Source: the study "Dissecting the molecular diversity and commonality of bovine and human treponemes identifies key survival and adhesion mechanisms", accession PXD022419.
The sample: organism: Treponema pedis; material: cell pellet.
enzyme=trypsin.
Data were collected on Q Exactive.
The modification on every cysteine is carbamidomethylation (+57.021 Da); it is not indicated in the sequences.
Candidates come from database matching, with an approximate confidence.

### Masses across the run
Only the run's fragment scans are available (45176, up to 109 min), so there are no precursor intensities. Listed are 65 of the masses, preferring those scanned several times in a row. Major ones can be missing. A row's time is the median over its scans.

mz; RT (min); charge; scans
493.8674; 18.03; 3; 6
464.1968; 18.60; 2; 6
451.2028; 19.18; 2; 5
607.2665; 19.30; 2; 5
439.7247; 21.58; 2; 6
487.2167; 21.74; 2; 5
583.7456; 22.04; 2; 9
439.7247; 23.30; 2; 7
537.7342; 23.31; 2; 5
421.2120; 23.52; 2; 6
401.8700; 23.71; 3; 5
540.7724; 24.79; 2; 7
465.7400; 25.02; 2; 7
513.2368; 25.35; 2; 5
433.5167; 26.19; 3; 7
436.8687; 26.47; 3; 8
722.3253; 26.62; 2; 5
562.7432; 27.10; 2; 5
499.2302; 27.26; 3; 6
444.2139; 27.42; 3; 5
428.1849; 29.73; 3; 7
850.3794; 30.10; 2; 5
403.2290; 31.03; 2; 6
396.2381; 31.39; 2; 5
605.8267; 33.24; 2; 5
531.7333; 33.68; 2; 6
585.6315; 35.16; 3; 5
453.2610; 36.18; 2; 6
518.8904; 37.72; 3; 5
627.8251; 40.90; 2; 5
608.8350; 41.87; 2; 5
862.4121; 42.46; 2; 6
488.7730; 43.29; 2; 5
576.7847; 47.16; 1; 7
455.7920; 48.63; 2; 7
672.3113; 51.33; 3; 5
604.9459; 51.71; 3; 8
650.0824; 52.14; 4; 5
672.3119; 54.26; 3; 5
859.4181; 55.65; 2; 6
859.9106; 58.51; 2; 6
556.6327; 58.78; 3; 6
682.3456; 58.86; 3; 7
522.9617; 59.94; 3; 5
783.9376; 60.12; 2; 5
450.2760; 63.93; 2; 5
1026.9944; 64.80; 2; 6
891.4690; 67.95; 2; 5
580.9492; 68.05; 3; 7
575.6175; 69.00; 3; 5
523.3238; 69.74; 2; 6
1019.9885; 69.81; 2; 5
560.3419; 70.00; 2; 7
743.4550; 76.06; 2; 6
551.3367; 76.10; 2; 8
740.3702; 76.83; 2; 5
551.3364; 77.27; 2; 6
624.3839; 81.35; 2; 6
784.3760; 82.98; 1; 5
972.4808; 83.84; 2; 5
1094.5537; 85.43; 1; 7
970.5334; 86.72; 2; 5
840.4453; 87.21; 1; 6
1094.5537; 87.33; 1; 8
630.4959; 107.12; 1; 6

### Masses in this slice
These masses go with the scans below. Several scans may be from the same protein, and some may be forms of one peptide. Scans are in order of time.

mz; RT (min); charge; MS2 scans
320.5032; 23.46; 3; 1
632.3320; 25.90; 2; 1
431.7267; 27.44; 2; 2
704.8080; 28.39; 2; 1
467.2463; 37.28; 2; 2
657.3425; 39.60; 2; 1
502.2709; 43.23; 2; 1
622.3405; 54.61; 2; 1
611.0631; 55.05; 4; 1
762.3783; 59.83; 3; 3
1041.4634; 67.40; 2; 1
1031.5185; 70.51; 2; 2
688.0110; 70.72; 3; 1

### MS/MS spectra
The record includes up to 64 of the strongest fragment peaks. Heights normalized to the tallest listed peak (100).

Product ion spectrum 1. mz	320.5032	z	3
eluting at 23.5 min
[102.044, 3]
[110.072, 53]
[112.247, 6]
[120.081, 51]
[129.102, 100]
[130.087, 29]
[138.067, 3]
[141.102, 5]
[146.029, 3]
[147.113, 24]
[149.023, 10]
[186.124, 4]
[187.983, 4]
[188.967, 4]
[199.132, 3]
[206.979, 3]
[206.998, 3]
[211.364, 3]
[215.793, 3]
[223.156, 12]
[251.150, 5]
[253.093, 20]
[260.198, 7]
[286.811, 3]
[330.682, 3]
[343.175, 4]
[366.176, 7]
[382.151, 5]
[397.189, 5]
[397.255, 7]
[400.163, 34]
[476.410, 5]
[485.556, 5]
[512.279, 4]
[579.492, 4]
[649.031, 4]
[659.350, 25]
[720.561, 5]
Ranked matches:
1. DGKFDHIK: very strong, 99%
Protein: Uncharacterized protein (TPE_2316, S5ZWL6, Treponema pedis)
Fragment assignments: immonium H = 110.07; immonium F = 120.08; y1-H2O = 129.10; y1-NH3 = 130.09; y1 = 147.11; GK internal = 186.12; y3++ = 199.13; HI-CO internal = 223.16; HI internal = 251.15; DH internal = 253.09; y2 = 260.20; DHI internal = 366.18; y3 = 397.26; FDH internal = 400.16; y4 = 512.28; y5 = 659.35

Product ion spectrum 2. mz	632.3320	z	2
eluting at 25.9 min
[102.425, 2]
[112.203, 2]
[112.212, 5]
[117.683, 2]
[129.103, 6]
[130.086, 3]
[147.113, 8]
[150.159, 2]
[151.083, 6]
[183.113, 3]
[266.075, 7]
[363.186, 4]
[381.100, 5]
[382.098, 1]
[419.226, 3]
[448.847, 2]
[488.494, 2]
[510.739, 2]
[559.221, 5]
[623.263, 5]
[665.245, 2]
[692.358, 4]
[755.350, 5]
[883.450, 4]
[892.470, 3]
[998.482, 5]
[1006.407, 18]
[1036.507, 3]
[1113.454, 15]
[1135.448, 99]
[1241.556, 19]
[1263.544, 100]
Ranked matches:
1. INGSSLSSVGSQK: strong, 90%
Protein: Surface antigen (TPE_0726, S5ZKX9, Treponema pedis)
Fragment assignments: y1-H2O = 129.10; y1-NH3 = 130.09; y1 = 147.11; y4 = 419.23; y7 = 692.36; y9 = 892.47

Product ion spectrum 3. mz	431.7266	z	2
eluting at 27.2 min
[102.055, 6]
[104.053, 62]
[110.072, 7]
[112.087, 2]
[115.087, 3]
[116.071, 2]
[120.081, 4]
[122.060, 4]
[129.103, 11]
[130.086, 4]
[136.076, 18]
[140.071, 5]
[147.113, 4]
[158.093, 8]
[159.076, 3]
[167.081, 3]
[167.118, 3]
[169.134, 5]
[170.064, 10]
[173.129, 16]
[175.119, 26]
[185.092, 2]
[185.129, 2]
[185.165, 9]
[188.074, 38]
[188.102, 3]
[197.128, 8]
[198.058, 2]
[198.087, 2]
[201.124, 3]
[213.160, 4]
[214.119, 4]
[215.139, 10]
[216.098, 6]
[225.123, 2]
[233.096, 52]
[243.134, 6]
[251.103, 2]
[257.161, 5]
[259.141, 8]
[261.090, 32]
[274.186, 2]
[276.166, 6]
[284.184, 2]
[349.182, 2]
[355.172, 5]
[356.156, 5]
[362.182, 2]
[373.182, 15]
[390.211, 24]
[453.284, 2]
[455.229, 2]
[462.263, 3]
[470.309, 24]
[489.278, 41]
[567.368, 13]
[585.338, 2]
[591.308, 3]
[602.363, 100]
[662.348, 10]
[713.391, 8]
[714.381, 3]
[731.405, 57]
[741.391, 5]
Ranked matches:
1. MELVNTR: very strong, 99%
Protein: Uncharacterized protein (TPE_2316, S5ZWL6, Treponema pedis)
Fragment assignments: immonium E = 102.06; immonium M = 104.05; immonium R-NH3 = 112.09; y1-NH3 = 158.09; y1 = 175.12; LV-CO internal = 185.17; NT-CO internal = 188.10; NT-H2O internal = 198.09; LV internal = 213.16; VN internal = 214.12; EL-CO internal = 215.14; NT internal = 216.10; EL-H2O internal = 225.12; a2 = 233.10; EL internal = 243.13; y2-NH3 = 259.14; b2 = 261.09; y2 = 276.17; y3-NH3 = 373.18; y3 = 390.21; b4-H2O = 455.23; y4 = 489.28; y5-NH3 = 585.34; y5 = 602.36; y6-H2O = 713.39; y6-NH3 = 714.38; y6 = 731.41

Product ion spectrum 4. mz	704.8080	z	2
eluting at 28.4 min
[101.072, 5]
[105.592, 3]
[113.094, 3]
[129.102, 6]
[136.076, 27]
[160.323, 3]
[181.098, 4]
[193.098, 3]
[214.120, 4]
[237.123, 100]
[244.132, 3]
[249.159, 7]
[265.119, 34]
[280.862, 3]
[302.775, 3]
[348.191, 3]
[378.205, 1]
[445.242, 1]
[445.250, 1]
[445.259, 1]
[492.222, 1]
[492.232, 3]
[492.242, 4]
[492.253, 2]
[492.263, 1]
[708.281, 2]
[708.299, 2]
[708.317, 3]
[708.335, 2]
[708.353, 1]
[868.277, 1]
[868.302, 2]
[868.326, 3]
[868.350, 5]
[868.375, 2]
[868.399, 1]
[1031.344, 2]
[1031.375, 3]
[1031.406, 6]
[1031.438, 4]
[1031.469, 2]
Ranked matches:
1. TYLYCTDGSSNK: very strong, 99%
Protein: Surface antigen (TPE_0726, S5ZKX9, Treponema pedis)
Fragment assignments: y1-H2O = 129.10; immonium Y = 136.08; a2 = 237.12; y2-NH3 = 244.13; b2 = 265.12; y3 = 348.19; b3 = 378.21; y5 = 492.24; y7 = 708.32; y8 = 868.35; y9 = 1031.41

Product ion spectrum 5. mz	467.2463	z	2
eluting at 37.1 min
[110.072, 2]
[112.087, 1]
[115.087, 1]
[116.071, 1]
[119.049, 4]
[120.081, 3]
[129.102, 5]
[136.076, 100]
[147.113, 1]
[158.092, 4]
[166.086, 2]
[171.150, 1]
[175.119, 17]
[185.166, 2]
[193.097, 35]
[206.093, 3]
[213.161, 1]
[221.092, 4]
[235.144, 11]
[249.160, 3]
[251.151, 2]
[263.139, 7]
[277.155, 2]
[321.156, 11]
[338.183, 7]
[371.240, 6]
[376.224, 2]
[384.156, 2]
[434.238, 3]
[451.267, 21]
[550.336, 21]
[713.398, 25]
Ranked matches:
1. GYYVIYR: very strong, 99%
Protein: Uncharacterized protein (TPE_2316, S5ZWL6, Treponema pedis)
Fragment assignments: immonium R-NH3 = 112.09; immonium Y = 136.08; y1-NH3 = 158.09; y1 = 175.12; VI-CO internal = 185.17; a2 = 193.10; VI internal = 213.16; b2 = 221.09; YV-CO internal = 235.14; IY-CO internal = 249.16; YV internal = 263.14; IY internal = 277.16; y2-NH3 = 321.16; y2 = 338.18; YVI internal = 376.22; b3 = 384.16; y3-NH3 = 434.24; y3 = 451.27; y4 = 550.34; y5 = 713.40

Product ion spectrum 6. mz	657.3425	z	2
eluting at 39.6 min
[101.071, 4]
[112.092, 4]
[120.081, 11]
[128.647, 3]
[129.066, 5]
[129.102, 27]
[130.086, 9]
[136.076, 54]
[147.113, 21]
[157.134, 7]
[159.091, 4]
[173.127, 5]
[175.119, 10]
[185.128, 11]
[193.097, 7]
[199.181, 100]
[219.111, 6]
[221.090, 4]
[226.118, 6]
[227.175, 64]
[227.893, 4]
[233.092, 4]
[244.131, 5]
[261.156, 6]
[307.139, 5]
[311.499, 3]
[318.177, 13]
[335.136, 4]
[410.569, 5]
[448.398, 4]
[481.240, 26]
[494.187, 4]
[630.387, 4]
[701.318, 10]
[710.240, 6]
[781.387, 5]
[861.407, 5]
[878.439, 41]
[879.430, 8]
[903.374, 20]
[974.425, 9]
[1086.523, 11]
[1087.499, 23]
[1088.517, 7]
Ranked matches:
1. LIIASDGYYGNK: very strong, 99%
Protein: Surface antigen (TPE_0726, S5ZKX9, Treponema pedis)
Fragment assignments: y1-H2O = 129.10; y1-NH3 = 130.09; immonium Y = 136.08; y1 = 147.11; IA-CO internal = 157.13; IA internal = 185.13; GY-CO internal = 193.10; a2 = 199.18; GY internal = 221.09; b2 = 227.18; y2-NH3 = 244.13; y2 = 261.16; y3 = 318.18; YGN internal = 335.14; y4 = 481.24; y6 = 701.32; y8 = 903.37; y9 = 974.43; y10 = 1087.50

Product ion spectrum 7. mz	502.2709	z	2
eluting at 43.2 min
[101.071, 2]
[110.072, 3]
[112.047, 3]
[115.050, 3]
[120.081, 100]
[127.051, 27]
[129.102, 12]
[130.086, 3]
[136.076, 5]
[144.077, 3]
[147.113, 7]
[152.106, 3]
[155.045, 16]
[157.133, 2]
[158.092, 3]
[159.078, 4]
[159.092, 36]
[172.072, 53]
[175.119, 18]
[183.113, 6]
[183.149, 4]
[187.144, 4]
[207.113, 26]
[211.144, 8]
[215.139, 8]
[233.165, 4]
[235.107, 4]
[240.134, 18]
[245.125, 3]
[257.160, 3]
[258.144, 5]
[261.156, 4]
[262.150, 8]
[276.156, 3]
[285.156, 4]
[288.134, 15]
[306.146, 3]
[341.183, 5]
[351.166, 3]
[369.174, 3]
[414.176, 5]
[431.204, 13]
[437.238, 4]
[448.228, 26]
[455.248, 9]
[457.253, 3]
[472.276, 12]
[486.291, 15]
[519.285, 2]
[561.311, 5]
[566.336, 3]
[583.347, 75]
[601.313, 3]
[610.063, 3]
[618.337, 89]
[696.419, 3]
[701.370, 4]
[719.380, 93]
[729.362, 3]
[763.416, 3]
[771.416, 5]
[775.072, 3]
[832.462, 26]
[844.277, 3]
Ranked matches:
1. GNLTGLWSR: very strong, 99%
Protein: Putative mRNA interferase YoeB (yoeB, S5ZT80, Treponema pedis)
Fragment assignments: a2 = 144.08; b2-NH3 = 155.05; y1-NH3 = 158.09; TG internal = 159.08; immonium W = 159.09; b2 = 172.07; y1 = 175.12; LT-CO internal = 187.14; LT internal = 215.14; y2-NH3 = 245.13; a3 = 257.16; y2 = 262.15; b3 = 285.16; b4-NH3 = 369.17; y3-NH3 = 431.20; y3 = 448.23; y4 = 561.31; y5-NH3 = 601.31; y5 = 618.34; y6-H2O = 701.37; y6 = 719.38; y7 = 832.46

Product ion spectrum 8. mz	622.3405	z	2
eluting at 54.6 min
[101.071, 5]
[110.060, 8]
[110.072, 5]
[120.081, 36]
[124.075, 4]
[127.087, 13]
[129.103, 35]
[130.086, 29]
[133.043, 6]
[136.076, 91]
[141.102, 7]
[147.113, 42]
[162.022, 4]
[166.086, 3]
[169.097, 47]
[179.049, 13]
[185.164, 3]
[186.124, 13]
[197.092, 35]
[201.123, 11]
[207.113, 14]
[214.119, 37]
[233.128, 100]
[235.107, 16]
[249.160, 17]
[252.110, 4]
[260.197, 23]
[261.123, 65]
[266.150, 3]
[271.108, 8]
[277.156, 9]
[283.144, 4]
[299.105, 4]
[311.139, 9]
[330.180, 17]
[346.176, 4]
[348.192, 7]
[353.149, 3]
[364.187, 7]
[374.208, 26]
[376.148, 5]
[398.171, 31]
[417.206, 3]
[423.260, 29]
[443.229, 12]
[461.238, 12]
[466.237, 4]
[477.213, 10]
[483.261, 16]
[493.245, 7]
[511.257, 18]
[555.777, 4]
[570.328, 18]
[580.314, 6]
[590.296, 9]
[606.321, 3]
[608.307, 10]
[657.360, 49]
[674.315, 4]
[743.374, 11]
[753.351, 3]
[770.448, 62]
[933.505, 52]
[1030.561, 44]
Ranked matches:
1. VNPYLSFYIK: very strong, 99%
Protein: Uncharacterized protein (TPE_2316, S5ZWL6, Treponema pedis)
Fragment assignments: immonium F = 120.08; y1-H2O = 129.10; y1-NH3 = 130.09; immonium Y = 136.08; y1 = 147.11; a2 = 186.12; b2-NH3 = 197.09; LS internal = 201.12; SF-CO internal = 207.11; b2 = 214.12; PY-CO internal = 233.13; SF internal = 235.11; YL-CO internal = 249.16; y2 = 260.20; PY internal = 261.12; YL internal = 277.16; FY-CO internal = 283.14; FY internal = 311.14; LSF-H2O internal = 330.18; YLS-H2O internal = 346.18; LSF internal = 348.19; YLS internal = 364.19; PYL internal = 374.21; SFY internal = 398.17; y3 = 423.26; PYLS internal = 461.24; YLSF internal = 511.26; y4 = 570.33; PYLSF internal = 608.31; y5 = 657.36; y6 = 770.45; y7 = 933.51; y8 = 1030.56

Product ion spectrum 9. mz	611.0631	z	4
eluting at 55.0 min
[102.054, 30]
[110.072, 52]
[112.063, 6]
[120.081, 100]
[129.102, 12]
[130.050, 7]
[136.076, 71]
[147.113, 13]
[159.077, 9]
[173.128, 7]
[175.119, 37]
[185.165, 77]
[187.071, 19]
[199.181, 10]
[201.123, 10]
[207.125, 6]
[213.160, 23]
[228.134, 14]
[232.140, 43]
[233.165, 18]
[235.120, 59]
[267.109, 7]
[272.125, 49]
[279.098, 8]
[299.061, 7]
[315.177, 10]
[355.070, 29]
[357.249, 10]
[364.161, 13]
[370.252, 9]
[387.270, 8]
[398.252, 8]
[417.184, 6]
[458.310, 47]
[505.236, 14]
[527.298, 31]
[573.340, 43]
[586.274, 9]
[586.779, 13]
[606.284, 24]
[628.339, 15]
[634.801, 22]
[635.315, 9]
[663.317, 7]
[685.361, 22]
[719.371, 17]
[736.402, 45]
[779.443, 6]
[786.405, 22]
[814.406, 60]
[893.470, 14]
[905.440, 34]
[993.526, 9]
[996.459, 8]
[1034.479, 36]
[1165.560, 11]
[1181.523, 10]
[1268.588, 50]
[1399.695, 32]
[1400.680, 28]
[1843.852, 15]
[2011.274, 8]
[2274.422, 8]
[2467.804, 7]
Ranked matches:
1. RAGLETGEVFIPHEWLTASDGR: very strong, 99%
Protein: Uncharacterized protein (TPE_2316, S5ZWL6, Treponema pedis)
Fragment assignments: immonium E = 102.05; immonium H = 110.07; immonium F = 120.08; y1 = 175.12; y2 = 232.14; PHE internal = 364.16; b4 = 398.25; y5 = 505.24; b5 = 527.30; y10++ = 586.27; y6 = 606.28; b6 = 628.34; y11++ = 634.80; b7 = 685.36; y7 = 719.37; a8 = 786.41; b8 = 814.41; y8 = 905.44; y9 = 1034.48; y11 = 1268.59
Likely co-fragmented peptide: IVGDVLGSYHPHGDASVYDALVR (4+), giving b2 = 213.16; y3 = 387.27; y4 = 458.31; y6 = 736.40; y13 = 1399.70

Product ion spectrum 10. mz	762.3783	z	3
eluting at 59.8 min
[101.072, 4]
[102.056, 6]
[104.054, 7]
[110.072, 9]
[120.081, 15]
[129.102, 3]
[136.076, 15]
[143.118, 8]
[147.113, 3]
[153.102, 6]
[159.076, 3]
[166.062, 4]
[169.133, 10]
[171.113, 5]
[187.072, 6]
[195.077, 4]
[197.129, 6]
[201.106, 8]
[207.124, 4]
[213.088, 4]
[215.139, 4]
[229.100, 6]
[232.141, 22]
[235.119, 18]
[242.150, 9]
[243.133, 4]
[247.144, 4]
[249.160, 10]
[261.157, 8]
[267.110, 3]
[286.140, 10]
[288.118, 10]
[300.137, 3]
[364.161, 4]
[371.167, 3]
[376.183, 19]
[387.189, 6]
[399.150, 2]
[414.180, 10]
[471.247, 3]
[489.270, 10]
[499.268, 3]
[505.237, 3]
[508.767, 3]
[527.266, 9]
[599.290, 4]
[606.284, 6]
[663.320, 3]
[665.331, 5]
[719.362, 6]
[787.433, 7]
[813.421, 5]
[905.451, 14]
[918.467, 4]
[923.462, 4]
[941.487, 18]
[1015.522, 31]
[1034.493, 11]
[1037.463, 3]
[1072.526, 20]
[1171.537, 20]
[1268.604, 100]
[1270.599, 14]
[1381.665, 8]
Compared with scan 9, the neutral mass is about 156.11 Da lighter. The peaks in common include scan 9's y2, y5, y6, y7, y8, y9 and y11. Moved by the same mass: that scan's b4 to 242.15 (b3 here).
Ranked matches:
1. AGLETGEVFIPHEWLTASDGR: very strong, 99%
Protein: Uncharacterized protein (TPE_2316, S5ZWL6, Treponema pedis)
Fragment assignments: a2 = 101.07; immonium E = 102.06; immonium H = 110.07; immonium F = 120.08; y2 = 232.14; b3 = 242.15; GEV internal = 286.14; ETG internal = 288.12; PHE internal = 364.16; EVF internal = 376.18; TGEV internal = 387.19; EVFI internal = 489.27; y5 = 505.24; y6 = 606.28; y7 = 719.36; y8 = 905.45; y9 = 1034.49; y10 = 1171.54; y11 = 1268.60; y12 = 1381.67

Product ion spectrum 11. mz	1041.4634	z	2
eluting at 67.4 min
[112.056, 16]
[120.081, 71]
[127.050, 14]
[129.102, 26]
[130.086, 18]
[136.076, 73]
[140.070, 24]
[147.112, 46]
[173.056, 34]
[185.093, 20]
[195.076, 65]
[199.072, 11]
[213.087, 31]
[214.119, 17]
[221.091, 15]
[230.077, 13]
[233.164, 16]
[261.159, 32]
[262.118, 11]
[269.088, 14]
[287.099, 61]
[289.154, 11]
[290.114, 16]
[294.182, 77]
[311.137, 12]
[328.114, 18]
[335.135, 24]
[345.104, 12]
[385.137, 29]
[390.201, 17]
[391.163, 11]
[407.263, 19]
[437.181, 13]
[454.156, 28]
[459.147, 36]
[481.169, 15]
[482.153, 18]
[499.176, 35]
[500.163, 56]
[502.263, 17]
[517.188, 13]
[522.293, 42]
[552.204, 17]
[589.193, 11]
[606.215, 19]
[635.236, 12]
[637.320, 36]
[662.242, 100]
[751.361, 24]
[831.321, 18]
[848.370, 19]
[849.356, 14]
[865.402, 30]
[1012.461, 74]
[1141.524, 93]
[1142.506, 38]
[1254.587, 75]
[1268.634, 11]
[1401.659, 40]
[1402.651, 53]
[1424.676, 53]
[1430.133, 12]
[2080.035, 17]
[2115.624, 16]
Ranked matches: no reliable match

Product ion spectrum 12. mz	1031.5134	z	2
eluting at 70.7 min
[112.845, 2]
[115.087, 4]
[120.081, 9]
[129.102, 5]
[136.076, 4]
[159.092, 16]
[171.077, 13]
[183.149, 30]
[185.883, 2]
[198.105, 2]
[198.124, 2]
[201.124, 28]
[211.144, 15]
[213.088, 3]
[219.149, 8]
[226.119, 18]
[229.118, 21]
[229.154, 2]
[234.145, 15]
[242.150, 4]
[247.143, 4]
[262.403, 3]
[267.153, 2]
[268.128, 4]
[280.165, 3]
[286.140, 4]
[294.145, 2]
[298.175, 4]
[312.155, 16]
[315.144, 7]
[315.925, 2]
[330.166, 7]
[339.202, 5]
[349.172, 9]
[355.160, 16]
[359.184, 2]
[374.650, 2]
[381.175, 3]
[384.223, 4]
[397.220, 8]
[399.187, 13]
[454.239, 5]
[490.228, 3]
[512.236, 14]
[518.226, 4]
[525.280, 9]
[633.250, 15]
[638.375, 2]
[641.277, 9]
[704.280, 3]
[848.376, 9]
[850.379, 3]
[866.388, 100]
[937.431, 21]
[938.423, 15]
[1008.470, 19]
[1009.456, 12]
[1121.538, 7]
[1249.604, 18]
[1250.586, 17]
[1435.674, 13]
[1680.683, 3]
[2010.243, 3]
Ranked matches:
1. DLTSPIWGALAAPQEYDSK: very strong, 99%
Protein: Uncharacterized protein (TPE_2316, S5ZWL6, Treponema pedis)
Fragment assignments: y1-H2O = 129.10; immonium Y = 136.08; immonium W = 159.09; PI-CO internal = 183.15; PQ-CO internal = 198.12; a2 = 201.12; PI internal = 211.14; PQ internal = 226.12; b2 = 229.12; y2 = 234.15; GAL internal = 242.15; TSP-H2O internal = 268.13; SPI-H2O internal = 280.17; TSP internal = 286.14; SPI internal = 298.18; b3-H2O = 312.16; WGA internal = 315.14; b3 = 330.17; y3 = 349.17; PQE internal = 355.16; PIW internal = 397.22; b4-H2O = 399.19; y4 = 512.24; PQEY internal = 518.23; PIWGA internal = 525.28; PQEYD internal = 633.25; y5 = 641.28; y7-H2O = 848.38; y7 = 866.39; y8 = 937.43; y9 = 1008.47; y10 = 1121.54; y12 = 1249.60; y13 = 1435.67

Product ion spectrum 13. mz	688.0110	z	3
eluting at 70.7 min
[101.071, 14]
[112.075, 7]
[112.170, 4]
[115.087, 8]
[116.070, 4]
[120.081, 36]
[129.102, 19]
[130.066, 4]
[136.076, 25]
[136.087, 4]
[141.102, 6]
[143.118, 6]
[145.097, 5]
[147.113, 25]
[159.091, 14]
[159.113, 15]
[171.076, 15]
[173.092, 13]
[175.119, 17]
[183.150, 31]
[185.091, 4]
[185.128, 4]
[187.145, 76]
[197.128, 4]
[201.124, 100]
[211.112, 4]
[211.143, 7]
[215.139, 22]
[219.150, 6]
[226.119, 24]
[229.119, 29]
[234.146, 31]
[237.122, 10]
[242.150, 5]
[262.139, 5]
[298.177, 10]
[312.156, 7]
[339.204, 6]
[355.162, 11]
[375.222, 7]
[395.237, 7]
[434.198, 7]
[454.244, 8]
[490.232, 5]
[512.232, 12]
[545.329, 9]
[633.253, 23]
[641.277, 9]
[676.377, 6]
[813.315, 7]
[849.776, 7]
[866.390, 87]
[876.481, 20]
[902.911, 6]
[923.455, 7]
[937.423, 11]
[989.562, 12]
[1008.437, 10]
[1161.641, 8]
The same neutral mass as scan 12, at another charge and at about the same time. Shared peaks include scan 12's b2, y2, y4, y5, y7 and y8.
Ranked matches:
1. DLTSPIWGALAAPQEYDSK: strong, 90%
Protein: Uncharacterized protein (TPE_2316, S5ZWL6, Treponema pedis)
Fragment assignments: immonium Q = 101.07; y1-H2O = 129.10; immonium Y = 136.08; y1 = 147.11; immonium W = 159.09; a2 = 201.12; b2 = 229.12; y2 = 234.15; GAL internal = 242.15; SPI internal = 298.18; b3-H2O = 312.16; PQE internal = 355.16; PIWG internal = 454.24; y4 = 512.23; PQEYD internal = 633.25; y5 = 641.28; y7 = 866.39; b9-H2O = 923.46; y8 = 937.42

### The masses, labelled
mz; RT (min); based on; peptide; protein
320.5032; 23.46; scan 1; DGKFDHIK; Uncharacterized protein (S5ZWL6)
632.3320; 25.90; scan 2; INGSSLSSVGSQK; Surface antigen (S5ZKX9)
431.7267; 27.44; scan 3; MELVNTR; Uncharacterized protein (S5ZWL6)
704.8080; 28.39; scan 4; TYLYCTDGSSNK; Surface antigen (S5ZKX9)
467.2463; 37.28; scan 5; GYYVIYR; Uncharacterized protein (S5ZWL6)
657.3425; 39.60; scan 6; LIIASDGYYGNK; Surface antigen (S5ZKX9)
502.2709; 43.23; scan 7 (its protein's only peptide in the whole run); GNLTGLWSR; yoeB (rests on one peptide)
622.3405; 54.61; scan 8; VNPYLSFYIK; Uncharacterized protein (S5ZWL6)
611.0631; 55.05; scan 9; RAGLETGEVFIPHEWLTASDGR; Uncharacterized protein (S5ZWL6)
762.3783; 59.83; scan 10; AGLETGEVFIPHEWLTASDGR; Uncharacterized protein (S5ZWL6)
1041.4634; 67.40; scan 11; not assigned; -
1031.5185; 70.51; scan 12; DLTSPIWGALAAPQEYDSK; Uncharacterized protein (S5ZWL6)
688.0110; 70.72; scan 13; DLTSPIWGALAAPQEYDSK; Uncharacterized protein (S5ZWL6)

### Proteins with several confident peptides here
- Scans 1, 3, 5, 8, 9, 10, 12 and 13: 7 peptides of Uncharacterized protein (TPE_2316, S5ZWL6, Treponema pedis). These scans cover residues 49-77, 80-104 and 110-128 of its 139 residues.
- Scans 2, 4 and 6: 3 peptides of Surface antigen (TPE_0726, S5ZKX9, Treponema pedis). These scans cover residues 226-237, 280-292 and 749-760 of its 805 residues.